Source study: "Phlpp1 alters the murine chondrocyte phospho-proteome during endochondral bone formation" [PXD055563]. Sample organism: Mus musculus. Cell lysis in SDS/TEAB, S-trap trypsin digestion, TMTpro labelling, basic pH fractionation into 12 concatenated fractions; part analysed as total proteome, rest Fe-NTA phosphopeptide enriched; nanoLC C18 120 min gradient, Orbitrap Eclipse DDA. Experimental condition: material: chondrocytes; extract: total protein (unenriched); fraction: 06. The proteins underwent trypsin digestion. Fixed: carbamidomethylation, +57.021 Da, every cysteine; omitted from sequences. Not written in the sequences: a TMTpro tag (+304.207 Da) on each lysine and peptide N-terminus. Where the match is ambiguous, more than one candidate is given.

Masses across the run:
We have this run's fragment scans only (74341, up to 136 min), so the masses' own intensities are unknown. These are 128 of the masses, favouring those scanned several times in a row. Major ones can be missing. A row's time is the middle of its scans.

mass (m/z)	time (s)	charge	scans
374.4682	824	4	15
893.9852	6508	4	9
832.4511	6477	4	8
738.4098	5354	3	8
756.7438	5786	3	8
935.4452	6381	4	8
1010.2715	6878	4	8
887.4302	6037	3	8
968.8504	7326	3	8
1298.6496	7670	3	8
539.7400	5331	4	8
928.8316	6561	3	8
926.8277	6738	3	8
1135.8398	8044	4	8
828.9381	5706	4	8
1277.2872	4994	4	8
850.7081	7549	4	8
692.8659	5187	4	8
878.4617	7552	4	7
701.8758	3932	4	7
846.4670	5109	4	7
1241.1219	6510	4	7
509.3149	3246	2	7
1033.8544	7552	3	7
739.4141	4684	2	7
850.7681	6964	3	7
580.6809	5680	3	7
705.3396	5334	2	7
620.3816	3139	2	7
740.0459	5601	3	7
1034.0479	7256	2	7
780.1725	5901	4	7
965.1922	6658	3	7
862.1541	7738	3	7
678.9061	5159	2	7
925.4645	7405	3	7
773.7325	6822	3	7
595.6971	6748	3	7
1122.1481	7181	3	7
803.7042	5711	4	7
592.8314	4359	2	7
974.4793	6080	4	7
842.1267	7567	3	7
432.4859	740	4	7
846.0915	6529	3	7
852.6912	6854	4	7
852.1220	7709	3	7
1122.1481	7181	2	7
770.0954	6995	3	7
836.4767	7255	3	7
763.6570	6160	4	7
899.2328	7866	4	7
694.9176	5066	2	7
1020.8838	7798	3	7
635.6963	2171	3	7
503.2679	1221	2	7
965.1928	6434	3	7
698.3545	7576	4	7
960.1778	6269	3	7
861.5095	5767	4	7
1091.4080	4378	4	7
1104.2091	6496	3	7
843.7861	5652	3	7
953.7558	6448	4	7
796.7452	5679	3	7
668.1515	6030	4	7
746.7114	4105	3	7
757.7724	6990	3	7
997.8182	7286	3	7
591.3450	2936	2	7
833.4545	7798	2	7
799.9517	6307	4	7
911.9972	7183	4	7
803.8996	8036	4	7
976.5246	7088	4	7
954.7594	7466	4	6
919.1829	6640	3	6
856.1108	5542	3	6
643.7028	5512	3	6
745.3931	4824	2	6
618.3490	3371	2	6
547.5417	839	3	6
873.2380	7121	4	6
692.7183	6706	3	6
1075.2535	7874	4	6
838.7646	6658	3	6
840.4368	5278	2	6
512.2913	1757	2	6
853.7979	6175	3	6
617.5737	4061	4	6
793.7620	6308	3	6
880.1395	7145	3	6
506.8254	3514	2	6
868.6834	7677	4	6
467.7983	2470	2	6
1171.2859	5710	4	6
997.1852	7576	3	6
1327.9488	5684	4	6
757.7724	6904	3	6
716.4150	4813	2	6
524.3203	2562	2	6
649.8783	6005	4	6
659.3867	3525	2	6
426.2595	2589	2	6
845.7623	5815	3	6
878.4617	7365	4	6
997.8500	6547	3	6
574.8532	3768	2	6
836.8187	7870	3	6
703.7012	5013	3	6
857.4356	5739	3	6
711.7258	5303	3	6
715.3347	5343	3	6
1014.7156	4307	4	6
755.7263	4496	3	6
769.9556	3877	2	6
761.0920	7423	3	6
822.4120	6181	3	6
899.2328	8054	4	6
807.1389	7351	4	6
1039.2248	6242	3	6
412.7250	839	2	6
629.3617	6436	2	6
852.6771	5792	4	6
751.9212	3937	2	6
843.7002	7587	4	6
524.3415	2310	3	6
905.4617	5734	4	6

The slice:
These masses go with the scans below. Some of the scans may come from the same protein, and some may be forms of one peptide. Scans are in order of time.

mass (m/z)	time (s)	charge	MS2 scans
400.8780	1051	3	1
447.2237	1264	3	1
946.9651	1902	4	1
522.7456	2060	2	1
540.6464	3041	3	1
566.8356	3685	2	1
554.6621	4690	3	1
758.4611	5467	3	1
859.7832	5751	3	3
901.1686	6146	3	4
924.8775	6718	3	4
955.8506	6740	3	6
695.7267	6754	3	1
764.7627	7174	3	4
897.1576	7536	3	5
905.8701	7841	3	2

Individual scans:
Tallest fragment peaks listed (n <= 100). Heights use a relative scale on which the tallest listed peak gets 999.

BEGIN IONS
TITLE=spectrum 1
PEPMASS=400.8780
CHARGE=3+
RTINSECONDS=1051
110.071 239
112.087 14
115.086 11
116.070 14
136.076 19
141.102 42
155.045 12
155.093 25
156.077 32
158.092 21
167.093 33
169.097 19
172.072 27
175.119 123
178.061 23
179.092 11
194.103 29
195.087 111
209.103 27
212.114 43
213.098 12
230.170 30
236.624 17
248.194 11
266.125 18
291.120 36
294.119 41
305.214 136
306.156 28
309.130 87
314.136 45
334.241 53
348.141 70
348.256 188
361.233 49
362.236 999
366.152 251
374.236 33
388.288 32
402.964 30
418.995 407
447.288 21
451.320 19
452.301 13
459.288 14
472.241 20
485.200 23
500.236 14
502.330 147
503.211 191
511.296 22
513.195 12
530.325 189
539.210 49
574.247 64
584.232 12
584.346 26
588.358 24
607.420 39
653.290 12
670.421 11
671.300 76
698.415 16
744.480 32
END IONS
Best match: GPAPAHGHH[Oxidation] (weak); GPAPAHGH[Oxidation]H (very weak)
The site of the modification is ambiguous.
Source protein: ATP synthase F(0) complex subunit j, mitochondrial (Atp5mj, P56379), if the peptide is right
Fragments explained for the first candidate: 110.071 imm. H, 141.102 internal PA-28, 167.093 internal HG-28, 169.097 internal PA, 172.072 y1, 195.087 internal HG, 209.103 internal AH, 266.125 internal AHG, 291.120 y2-18, 305.214 tag ion, 306.156 internal PAH, 309.130 y2, 334.241 a1, 348.141 y3-18, 362.236 b1, 366.152 y3, 459.288 b2, 485.200 y4-18, 500.236 internal PAHGH, 502.330 a3, 503.211 y4, 530.325 b3, 574.247 y5, 670.421 a5, 671.300 y6, 698.415 b5

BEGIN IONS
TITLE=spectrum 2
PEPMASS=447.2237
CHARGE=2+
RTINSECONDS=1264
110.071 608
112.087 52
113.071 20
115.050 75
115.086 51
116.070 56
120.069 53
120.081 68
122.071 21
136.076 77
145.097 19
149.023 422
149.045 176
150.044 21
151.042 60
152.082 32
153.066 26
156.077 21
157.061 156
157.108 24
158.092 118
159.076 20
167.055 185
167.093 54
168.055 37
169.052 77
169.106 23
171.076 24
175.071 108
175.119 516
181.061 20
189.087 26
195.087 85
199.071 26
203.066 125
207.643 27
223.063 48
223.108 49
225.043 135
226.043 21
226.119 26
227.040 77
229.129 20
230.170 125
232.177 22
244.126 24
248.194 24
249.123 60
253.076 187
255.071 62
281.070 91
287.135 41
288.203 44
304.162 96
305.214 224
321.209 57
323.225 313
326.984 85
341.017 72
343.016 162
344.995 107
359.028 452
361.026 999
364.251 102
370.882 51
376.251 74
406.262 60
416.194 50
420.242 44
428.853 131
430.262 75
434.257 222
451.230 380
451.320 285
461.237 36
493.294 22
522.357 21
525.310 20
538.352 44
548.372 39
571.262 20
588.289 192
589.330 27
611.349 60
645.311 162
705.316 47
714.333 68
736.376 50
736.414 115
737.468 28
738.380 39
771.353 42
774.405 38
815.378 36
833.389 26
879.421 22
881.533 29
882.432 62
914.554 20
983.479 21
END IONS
Best match: unassigned

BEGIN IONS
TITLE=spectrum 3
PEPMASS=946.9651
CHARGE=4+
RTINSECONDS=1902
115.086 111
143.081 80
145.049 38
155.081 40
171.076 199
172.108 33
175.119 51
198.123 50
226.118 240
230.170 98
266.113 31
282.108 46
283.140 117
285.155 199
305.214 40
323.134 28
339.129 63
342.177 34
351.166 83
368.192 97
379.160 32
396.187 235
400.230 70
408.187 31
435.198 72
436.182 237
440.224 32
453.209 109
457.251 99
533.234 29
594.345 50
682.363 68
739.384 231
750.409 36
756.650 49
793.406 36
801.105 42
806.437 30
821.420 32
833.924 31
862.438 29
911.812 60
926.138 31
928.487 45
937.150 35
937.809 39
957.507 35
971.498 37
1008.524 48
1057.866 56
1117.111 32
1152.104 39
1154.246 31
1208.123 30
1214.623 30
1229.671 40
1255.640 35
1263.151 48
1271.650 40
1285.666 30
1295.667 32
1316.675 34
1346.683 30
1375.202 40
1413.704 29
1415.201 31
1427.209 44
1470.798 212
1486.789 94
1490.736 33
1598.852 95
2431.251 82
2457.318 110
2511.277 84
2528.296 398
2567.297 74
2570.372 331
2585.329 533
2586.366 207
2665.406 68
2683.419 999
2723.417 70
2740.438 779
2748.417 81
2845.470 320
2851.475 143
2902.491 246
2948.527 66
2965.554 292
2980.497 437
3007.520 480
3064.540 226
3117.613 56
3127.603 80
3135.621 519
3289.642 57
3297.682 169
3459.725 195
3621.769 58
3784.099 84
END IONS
Best match: no reliable match

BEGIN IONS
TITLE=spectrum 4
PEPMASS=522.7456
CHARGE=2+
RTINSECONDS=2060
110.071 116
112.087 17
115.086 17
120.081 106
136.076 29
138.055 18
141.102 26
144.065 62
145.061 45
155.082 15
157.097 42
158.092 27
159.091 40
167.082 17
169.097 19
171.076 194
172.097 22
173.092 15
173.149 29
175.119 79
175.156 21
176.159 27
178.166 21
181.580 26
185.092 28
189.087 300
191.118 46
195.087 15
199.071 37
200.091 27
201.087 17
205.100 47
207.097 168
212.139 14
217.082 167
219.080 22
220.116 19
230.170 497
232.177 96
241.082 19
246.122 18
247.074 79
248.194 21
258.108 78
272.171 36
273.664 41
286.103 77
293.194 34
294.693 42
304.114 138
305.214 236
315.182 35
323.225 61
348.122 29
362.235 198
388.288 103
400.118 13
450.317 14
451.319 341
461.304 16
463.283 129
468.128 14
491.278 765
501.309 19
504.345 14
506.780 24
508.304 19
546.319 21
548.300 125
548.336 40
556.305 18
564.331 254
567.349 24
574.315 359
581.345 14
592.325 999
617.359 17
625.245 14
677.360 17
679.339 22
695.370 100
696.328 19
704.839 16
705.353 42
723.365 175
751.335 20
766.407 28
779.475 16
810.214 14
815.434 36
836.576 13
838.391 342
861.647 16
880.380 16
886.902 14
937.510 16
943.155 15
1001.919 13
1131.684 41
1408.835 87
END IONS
Best match: GETMDTS (strong)
Source protein: RuvB-like 2 (Ruvbl2, Q9WTM5)
Peaks accounted for: 189.087 y2-18, 199.071 internal DT-18, 207.097 y2, 217.082 internal DT, 219.080 internal MD-28, 247.074 internal MD, 304.114 y3-18, 305.214 tag ion, 348.122 internal TMD, 362.235 b1, 463.283 a2, 491.278 b2, 564.331 a3, 574.315 b3-18, 592.325 b3, 695.370 a4, 705.353 b4-18, 723.365 b4, 838.391 b5

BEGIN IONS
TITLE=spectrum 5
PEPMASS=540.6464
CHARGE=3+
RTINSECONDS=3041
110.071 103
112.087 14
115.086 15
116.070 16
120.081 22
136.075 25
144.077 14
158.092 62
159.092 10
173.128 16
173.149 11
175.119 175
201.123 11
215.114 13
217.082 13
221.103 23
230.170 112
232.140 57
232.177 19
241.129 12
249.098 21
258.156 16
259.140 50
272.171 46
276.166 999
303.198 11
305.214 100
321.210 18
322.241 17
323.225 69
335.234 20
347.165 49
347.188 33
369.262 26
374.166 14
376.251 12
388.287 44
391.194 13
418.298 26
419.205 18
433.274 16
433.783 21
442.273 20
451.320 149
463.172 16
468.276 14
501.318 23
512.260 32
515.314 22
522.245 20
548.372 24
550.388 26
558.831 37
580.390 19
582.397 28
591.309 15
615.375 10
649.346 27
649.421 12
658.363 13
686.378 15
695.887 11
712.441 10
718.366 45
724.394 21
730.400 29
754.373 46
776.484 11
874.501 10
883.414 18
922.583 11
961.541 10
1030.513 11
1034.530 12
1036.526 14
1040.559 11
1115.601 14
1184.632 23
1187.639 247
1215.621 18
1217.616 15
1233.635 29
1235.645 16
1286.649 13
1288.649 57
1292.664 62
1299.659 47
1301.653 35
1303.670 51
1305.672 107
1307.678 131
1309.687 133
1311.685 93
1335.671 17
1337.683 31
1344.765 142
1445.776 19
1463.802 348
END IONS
Best match: KEYSLDTR (very strong)
Source protein: Superkiller complex protein 8 (Skic8, Q9ERF3)
Peaks accounted for: 112.087 imm. R-17, 136.075 imm. Y, 158.092 y1-17, 175.119 y1, 258.156 y2-18, 259.140 y2-17, 276.166 y2, 305.214 tag ion, 369.262 b1(2+), 374.166 y3-17, 391.194 y3, 433.783 b2(2+), 515.314 b3(2+), 558.831 b4(2+), 591.309 y5, 615.375 b5(2+), 754.373 y6, 883.414 y7, 1344.765 b6

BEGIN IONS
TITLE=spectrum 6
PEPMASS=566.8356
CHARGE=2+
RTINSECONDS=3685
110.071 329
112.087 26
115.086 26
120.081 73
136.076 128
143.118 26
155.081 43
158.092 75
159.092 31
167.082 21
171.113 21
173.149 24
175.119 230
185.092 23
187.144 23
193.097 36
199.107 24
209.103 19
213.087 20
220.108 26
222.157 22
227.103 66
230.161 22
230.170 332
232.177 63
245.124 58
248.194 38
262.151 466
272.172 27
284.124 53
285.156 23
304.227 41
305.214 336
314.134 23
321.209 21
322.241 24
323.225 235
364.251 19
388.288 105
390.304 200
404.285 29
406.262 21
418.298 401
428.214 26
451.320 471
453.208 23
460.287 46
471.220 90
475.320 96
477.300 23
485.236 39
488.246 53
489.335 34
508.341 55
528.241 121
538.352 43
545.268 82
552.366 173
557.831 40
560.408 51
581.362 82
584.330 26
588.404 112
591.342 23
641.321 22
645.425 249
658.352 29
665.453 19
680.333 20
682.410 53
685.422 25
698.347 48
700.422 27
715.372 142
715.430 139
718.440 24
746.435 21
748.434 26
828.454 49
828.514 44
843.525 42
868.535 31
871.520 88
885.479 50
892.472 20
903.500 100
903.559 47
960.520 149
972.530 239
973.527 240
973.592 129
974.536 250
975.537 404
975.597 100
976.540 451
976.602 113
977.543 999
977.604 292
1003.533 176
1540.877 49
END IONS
Best match: LGLGPESR (very strong)
Source protein: Large ribosomal subunit protein bL17m (Mrpl17, Q9D8P4)
Peaks accounted for: 112.087 imm. R-17, 158.092 y1-17, 175.119 y1, 245.124 y2-17, 262.151 y2, 284.124 internal GPE, 305.214 tag ion, 314.134 internal PES, 390.304 a1, 418.298 b1, 471.220 y4-17, 475.320 b2, 488.246 y4, 528.241 y5-17, 545.268 y5, 557.831 parent-18(2+), 560.408 a3, 588.404 b3, 641.321 y6-17, 645.425 b4, 658.352 y6, 698.347 y7-17, 715.372 y7, 843.525 a6, 871.520 b6

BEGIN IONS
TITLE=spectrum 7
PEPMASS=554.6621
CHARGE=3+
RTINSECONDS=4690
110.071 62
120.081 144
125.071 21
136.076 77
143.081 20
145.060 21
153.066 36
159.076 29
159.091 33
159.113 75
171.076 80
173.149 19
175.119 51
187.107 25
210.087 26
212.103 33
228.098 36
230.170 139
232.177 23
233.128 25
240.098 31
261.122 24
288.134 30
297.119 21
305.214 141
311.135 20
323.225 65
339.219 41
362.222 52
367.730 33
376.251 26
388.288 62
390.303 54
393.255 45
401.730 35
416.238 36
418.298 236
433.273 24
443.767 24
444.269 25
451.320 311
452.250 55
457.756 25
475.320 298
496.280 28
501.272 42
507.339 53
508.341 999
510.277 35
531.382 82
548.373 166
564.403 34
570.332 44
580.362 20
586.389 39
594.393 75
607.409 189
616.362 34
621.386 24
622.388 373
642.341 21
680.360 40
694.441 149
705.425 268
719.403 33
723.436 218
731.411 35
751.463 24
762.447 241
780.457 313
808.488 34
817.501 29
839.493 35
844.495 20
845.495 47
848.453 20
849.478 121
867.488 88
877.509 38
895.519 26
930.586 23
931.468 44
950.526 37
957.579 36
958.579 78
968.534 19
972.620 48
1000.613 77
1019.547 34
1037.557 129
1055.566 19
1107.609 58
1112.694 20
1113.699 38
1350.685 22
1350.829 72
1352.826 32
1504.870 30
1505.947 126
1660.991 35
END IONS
Best match: LGFTGSTSVGK (very strong)
Source protein: Mitochondrial 10-formyltetrahydrofolate dehydrogenase (Aldh1l2, Q8K009)
Peaks accounted for: 120.081 imm. F, 145.060 internal GS, 159.076 internal TG, 159.113 internal SV-28, 187.107 internal SV, 305.214 tag ion, 390.303 a1, 418.298 b1, 451.320 y1, 475.320 b2, 508.341 y2, 594.393 a3, 607.409 y3, 622.388 b3, 694.441 y4, 705.425 b4-18, 723.436 b4, 762.447 b5-18, 780.457 b5, 839.493 a6, 849.478 b6-18, 867.488 b6, 950.526 b7-18, 968.534 b7, 1037.557 b8-18, 1055.566 b8

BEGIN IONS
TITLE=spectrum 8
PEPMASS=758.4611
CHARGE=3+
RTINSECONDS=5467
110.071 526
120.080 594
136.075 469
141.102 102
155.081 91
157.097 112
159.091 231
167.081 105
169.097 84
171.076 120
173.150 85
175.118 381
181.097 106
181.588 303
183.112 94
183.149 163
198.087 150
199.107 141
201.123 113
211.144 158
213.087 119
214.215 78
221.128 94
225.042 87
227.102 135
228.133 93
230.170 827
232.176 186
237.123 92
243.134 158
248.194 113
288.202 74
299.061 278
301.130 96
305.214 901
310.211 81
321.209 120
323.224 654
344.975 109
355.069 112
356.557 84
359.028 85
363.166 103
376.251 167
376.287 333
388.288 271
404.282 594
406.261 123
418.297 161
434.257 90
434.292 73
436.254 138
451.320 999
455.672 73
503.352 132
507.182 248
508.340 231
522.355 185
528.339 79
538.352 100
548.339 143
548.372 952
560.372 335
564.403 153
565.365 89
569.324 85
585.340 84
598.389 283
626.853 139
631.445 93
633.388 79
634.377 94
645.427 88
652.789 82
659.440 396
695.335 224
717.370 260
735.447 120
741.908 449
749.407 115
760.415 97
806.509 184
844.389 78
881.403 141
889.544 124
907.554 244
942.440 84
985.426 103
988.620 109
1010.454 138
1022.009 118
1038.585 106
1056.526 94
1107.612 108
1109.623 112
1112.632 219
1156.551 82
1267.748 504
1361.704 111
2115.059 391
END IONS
Best match: VVGVFTVPDKDGK (very strong)
Source protein: Mitochondrial 10-formyltetrahydrofolate dehydrogenase (Aldh1l2, Q8K009)
Peaks accounted for: 120.080 imm. F, 305.214 tag ion, 376.287 a1, 404.282 b1, 434.292 y1-17, 451.320 y1, 503.352 b2, 508.340 y2, 528.339 y4(2+), 560.372 b3, 631.445 a4, 634.377 y6(2+), 659.440 b4, 760.415 internal PDKD, 806.509 b5, 889.544 b6-18, 907.554 b6, 988.620 b7-18, 1267.748 y6

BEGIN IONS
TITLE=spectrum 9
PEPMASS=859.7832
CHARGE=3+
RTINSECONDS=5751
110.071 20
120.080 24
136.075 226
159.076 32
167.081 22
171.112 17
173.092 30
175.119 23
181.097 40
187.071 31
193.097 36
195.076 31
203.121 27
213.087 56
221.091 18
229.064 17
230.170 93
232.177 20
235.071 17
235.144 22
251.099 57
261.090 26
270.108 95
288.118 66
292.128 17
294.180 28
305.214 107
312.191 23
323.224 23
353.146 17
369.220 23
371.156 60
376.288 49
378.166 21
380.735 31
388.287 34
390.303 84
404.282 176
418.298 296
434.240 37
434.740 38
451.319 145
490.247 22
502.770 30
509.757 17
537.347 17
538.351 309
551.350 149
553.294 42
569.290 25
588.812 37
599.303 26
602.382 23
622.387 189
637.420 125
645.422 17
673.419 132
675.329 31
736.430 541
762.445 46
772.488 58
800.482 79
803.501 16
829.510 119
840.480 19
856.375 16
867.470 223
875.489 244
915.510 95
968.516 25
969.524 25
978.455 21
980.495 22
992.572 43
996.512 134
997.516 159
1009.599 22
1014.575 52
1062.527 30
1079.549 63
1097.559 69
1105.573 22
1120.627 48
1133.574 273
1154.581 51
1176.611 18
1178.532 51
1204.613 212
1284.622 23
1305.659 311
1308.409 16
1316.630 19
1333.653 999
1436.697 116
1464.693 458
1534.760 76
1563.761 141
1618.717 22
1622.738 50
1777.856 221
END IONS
Best match: LRGEDEEAEMVVDYVSK (very strong)
Source protein: Mitochondrial 10-formyltetrahydrofolate dehydrogenase (Aldh1l2, Q8K009)
Peaks accounted for: 136.075 imm. Y, 159.076 internal GE-28, 187.071 internal GE, 261.090 internal EM, 305.214 tag ion, 378.166 internal VDY, 380.735 b4(2+), 390.303 a1, 418.298 b1, 451.319 y1, 502.770 b6(2+), 538.351 y2, 637.420 y3, 800.482 y4, 875.489 b5, 915.510 y5, 1014.575 y6, 1105.573 a7, 1133.574 b7, 1176.611 a8, 1204.613 b8, 1305.659 a9, 1316.630 b9-17, 1333.653 b9, 1436.697 a10, 1464.693 b10, 1563.761 b11, 1777.856 b13

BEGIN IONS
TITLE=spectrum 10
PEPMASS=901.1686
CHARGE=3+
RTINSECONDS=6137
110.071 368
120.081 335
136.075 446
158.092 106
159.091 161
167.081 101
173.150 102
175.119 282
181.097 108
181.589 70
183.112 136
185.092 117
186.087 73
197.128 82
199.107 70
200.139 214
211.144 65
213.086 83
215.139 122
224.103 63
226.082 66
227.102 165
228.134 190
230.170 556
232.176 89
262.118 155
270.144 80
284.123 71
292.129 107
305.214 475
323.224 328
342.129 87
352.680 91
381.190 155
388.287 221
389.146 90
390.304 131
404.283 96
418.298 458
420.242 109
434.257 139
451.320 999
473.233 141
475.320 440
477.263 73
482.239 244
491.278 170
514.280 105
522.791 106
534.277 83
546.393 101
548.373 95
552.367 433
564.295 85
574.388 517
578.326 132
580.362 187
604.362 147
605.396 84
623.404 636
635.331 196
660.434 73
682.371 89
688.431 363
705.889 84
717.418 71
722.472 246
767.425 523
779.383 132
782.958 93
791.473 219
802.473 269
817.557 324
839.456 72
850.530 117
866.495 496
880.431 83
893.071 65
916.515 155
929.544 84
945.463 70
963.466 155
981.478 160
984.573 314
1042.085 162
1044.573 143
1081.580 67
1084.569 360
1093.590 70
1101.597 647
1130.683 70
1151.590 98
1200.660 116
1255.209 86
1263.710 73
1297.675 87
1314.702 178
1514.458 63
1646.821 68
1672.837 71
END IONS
Best match: LGVNNNQGVNIFNYQVATK (very strong)
Source protein: Rabankyrin-5 (Ankfy1, Q810B6)
Peaks accounted for: 120.081 imm. F, 136.075 imm. Y, 305.214 tag ion, 390.304 a1, 418.298 b1, 451.320 y1, 475.320 b2, 546.393 a3, 552.367 y2, 574.388 b3, 605.396 y3-18, 623.404 y3, 660.434 a4, 688.431 b4, 722.472 y4, 802.473 b5, 850.530 y5, 916.515 b6, 1044.573 b7, 1084.569 b8-17, 1101.597 b8, 1200.660 b9, 1297.675 b10-17, 1314.702 b10
Probable second peptide in the scan: DGSASGTTLLEALDCILPPTRPTDKPLR, charge 4, m/z 901.50; its peaks: 175.119 y1, 477.263 b2, 564.295 b3, 635.331 b4, 779.383 b6, 817.557 y4, 880.431 b7, 981.478 b8, 1130.683 y7

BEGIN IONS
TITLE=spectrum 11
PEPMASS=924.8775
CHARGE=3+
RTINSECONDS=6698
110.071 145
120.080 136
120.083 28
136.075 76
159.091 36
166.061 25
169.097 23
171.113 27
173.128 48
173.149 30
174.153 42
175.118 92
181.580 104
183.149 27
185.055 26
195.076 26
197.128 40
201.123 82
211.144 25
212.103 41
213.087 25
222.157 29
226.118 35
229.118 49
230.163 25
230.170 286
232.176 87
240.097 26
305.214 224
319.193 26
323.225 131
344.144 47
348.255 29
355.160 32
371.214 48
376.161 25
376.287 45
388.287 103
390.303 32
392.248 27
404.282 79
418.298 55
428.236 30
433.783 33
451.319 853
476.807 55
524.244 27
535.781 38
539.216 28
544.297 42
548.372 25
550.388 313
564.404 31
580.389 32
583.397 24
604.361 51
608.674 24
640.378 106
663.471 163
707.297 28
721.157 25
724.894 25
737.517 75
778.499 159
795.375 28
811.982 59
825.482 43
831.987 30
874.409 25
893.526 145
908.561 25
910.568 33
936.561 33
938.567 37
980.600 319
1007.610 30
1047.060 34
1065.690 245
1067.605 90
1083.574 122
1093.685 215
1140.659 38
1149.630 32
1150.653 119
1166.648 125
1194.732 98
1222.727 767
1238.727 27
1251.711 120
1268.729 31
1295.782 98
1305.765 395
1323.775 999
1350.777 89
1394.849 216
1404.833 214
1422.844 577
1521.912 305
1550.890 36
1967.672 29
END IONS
Best match: KENIETVVTGSLDDLVK (very strong)
Source protein: Superkiller complex protein 8 (Skic8, Q9ERF3)
Peaks accounted for: 173.128 internal TV-28, 201.123 internal TV, 229.118 internal LD, 305.214 tag ion, 344.144 internal LDD, 433.783 b2(2+), 451.319 y1, 550.388 y2, 663.471 y3, 737.517 b1, 778.499 y4, 811.982 b9(2+), 831.987 b10-17(2+), 893.526 y5, 980.600 b3, 1047.060 b14-17(2+), 1065.690 a4, 1093.685 b4, 1150.653 y8, 1194.732 a5, 1222.727 b5, 1251.711 y9, 1295.782 a6, 1305.765 b6-18, 1323.775 b6, 1350.777 y10, 1394.849 a7, 1404.833 b7-18, 1422.844 b7, 1521.912 b8, 1550.890 y12

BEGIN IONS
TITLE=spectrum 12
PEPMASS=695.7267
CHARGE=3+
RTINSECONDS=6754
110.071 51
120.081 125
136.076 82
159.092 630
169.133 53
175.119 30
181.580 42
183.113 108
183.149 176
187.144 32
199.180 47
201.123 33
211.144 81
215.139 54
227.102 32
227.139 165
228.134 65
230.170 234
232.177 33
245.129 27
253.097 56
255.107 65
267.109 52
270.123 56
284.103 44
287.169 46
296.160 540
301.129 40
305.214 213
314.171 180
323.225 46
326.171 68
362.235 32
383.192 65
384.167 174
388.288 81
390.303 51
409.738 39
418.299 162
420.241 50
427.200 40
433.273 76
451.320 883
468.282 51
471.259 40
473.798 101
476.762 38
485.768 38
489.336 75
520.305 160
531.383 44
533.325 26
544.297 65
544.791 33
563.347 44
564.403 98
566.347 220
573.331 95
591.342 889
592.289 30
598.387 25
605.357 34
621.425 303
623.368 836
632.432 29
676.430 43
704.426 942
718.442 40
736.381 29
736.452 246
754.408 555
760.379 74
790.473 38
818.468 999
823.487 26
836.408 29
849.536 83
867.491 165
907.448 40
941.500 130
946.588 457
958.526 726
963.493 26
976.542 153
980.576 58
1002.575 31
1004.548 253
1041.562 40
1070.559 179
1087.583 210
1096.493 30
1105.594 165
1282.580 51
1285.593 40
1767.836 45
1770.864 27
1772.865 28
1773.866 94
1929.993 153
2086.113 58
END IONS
Best match: GASAINWTLIMGDK (very strong)
Source protein: Mitochondrial 10-formyltetrahydrofolate dehydrogenase (Aldh1l2, Q8K009)
Peaks accounted for: 159.092 imm. W, 187.144 internal TL-28, 215.139 internal TL, 228.134 internal IN, 301.129 internal NW, 305.214 tag ion, 362.235 b1, 433.273 b2, 451.320 y1, 520.305 b3, 563.347 a4, 566.347 y2, 573.331 b4-18, 591.342 b4, 605.357 y3-18, 623.368 y3, 676.430 a5, 704.426 b5, 754.408 y4, 790.473 a6, 818.468 b6, 867.491 y5, 980.576 y6, 1004.548 b7, 1087.583 b8-18, 1105.594 b8

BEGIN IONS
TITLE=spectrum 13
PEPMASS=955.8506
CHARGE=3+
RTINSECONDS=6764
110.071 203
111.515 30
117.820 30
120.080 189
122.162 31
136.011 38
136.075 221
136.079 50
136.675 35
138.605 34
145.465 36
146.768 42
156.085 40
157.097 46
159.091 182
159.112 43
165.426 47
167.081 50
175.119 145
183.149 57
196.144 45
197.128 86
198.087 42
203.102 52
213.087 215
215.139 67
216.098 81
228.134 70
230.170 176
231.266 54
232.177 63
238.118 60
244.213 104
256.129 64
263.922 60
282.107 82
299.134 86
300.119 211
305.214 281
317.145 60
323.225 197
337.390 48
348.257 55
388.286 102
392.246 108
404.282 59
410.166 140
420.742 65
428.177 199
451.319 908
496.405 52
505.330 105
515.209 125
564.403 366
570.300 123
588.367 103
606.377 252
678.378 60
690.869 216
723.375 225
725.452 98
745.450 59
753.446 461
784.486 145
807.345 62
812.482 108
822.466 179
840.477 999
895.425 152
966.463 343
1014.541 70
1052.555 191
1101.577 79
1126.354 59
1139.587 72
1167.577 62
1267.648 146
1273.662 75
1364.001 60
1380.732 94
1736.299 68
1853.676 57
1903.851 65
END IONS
Best match: SLTFSPDSQLLVTASDDGYIK (very strong)
Source protein: Superkiller complex protein 8 (Skic8, Q9ERF3)
Peaks accounted for: 120.080 imm. F, 136.075 imm. Y, 197.128 internal LT-18, 198.087 internal SQ-18, 213.087 internal PD, 215.139 internal LT, 216.098 internal SQ, 282.107 internal SPD-18, 300.119 internal SPD, 305.214 tag ion, 392.246 b1, 428.177 internal PDSQ, 451.319 y1, 505.330 b2, 564.403 y2, 588.367 b3-18, 606.377 b3, 725.452 a4, 753.446 b4, 784.486 y4, 812.482 a5, 822.466 b5-18, 840.477 b5, 1014.541 y6, 1052.555 b7, 1101.577 y7, 1139.587 b8, 1267.648 b9, 1273.662 y9, 1380.732 b10

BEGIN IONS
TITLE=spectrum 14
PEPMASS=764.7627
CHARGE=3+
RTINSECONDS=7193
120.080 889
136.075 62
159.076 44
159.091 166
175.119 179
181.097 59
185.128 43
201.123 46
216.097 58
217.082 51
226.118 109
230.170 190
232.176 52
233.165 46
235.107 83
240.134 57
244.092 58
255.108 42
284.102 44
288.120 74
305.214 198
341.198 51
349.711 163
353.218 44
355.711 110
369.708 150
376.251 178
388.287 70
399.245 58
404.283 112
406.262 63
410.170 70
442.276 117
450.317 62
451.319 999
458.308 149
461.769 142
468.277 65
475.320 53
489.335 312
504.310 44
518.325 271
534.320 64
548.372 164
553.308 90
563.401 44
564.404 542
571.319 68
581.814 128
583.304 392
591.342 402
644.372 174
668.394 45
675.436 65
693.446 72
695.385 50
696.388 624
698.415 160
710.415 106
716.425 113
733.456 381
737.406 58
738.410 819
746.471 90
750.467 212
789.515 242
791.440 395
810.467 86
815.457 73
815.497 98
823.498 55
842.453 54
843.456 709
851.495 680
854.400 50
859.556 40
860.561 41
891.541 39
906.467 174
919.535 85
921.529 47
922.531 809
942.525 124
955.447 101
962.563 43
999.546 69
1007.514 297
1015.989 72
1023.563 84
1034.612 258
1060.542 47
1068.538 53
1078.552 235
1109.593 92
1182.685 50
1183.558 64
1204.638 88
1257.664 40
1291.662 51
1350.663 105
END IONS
Best match: TQGFLALFSGDTGEIK (very strong)
Source protein: RuvB-like 2 (Ruvbl2, Q9WTM5)
Peaks accounted for: 120.080 imm. F, 288.120 internal TGE, 305.214 tag ion, 406.262 b1, 451.319 y1, 534.320 b2, 564.404 y2, 591.342 b3, 675.436 y3-18, 693.446 y3, 710.415 a4, 738.410 b4, 750.467 y4, 823.498 a5, 851.495 b5, 922.531 b6, 1023.563 y7, 1182.685 b8, 1257.664 y9

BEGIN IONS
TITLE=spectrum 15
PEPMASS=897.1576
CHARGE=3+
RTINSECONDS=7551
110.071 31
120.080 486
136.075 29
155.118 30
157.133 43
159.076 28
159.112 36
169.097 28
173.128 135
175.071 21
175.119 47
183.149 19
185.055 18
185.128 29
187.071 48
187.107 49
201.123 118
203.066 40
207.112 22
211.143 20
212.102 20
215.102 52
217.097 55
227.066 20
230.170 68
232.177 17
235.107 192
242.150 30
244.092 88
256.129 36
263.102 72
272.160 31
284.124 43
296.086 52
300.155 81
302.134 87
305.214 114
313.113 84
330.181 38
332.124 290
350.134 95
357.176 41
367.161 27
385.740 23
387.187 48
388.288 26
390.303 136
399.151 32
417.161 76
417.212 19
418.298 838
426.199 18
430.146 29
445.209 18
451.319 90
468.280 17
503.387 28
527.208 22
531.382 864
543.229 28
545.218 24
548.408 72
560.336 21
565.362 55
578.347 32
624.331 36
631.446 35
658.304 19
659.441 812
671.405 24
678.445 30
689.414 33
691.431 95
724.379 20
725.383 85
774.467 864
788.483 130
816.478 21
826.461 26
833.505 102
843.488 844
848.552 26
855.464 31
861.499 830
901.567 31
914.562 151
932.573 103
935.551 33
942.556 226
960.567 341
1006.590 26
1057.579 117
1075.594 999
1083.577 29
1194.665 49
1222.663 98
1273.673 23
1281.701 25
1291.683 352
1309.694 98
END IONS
Best match: LPSSVFASEFEEDVGLLNK (very strong)
Source protein: Protein LTV1 homolog (Ltv1, Q6NSQ7)
Peaks accounted for: 120.080 imm. F, 305.214 tag ion, 390.303 a1, 418.298 b1, 451.319 y1, 565.362 y2, 671.405 b4-18, 678.445 y3, 689.414 b4, 788.483 b5, 848.552 y5, 935.551 b6, 1006.590 b7, 1194.665 a9, 1222.663 b9

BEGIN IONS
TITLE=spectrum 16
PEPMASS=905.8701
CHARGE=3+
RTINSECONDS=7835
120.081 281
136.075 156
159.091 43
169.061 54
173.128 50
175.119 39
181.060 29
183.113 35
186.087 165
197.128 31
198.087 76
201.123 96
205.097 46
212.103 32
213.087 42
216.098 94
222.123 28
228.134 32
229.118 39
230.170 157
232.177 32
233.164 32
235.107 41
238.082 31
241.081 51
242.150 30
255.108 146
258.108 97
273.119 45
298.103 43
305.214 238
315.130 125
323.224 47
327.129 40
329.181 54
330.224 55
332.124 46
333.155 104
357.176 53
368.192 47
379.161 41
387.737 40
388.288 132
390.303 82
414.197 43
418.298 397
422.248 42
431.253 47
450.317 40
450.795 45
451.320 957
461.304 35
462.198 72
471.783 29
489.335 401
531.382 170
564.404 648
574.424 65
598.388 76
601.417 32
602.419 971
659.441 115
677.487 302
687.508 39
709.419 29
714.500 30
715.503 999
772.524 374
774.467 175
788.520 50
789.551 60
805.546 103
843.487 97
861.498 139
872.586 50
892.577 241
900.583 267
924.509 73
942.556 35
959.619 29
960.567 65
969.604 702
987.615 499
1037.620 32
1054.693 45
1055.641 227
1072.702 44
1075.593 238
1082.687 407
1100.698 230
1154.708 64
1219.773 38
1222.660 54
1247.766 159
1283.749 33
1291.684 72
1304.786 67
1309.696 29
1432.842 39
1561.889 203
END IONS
Best match: LALIGQSLFGQEVYSQLLK (very strong)
Source protein: Mitochondrial 10-formyltetrahydrofolate dehydrogenase (Aldh1l2, Q8K009)
Peaks accounted for: 120.081 imm. F, 136.075 imm. Y, 173.128 internal SL-28, 183.113 internal SL-18, 186.087 internal GQ, 198.087 internal QS-18, 201.123 internal SL, 205.097 internal FG, 216.098 internal QS, 229.118 internal EV, 242.150 internal QL, 255.108 internal GQS-18, 258.108 internal QE, 273.119 internal GQS, 305.214 tag ion, 315.130 internal GQE, 329.181 internal QSL, 333.155 internal FGQ, 357.176 internal QEV, 379.161 internal YSQ, 390.303 a1, 414.197 internal GQEV, 418.298 b1, 451.320 y1, 462.198 internal FGQE, 489.335 b2, 564.404 y2, 574.424 a3, 602.419 b3, 677.487 y3, 687.508 a4, 715.503 b4, 772.524 b5, 788.520 y4-17, 805.546 y4, 872.586 a6, 892.577 y5, 900.583 b6, 959.619 a7, 969.604 b7-18, 987.615 b7, 1055.641 y6, 1072.702 a8, 1082.687 b8-18, 1100.698 b8, 1154.708 y7, 1219.773 a9, 1247.766 b9, 1283.749 y8, 1304.786 b10, 1432.842 b11, 1561.889 b12

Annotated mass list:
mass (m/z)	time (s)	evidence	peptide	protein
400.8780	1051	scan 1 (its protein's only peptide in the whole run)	GPAPAHGHH[Oxidation] (uncertain)	Atp5mj, if the peptide is right (rests on one peptide)
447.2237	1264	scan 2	not assigned	-
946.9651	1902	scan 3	not assigned	-
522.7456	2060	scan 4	GETMDTS	Ruvbl2
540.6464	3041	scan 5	KEYSLDTR	Skic8
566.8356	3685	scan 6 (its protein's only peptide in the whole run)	LGLGPESR	Mrpl17 (rests on one peptide)
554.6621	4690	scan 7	LGFTGSTSVGK	Aldh1l2
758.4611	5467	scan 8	VVGVFTVPDKDGK	Aldh1l2
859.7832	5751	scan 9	LRGEDEEAEMVVDYVSK	Aldh1l2
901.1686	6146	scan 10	LGVNNNQGVNIFNYQVATK	Ankfy1
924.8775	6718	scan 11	KENIETVVTGSLDDLVK	Skic8
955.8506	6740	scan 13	SLTFSPDSQLLVTASDDGYIK	Skic8
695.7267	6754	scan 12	GASAINWTLIMGDK	Aldh1l2
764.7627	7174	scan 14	TQGFLALFSGDTGEIK	Ruvbl2
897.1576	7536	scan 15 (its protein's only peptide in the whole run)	LPSSVFASEFEEDVGLLNK	Ltv1 (rests on one peptide)
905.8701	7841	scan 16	LALIGQSLFGQEVYSQLLK	Aldh1l2

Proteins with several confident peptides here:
- Scans 4 and 14: 2 peptides of RuvB-like 2 (Ruvbl2, Q9WTM5). These scans cover residues 254-269 and 457-463 of its 463 residues.
- Scans 5, 11 and 13: 3 peptides of Superkiller complex protein 8 (Skic8, Q9ERF3). These scans cover residues 29-45, 140-147 and 195-215 of its 305 residues.
- Scans 7, 8, 9, 12 and 16: 5 peptides of Mitochondrial 10-formyltetrahydrofolate dehydrogenase (Aldh1l2, Q8K009). These scans cover residues 25-43, 48-60, 137-150, 416-432 and 667-677 of its 923 residues.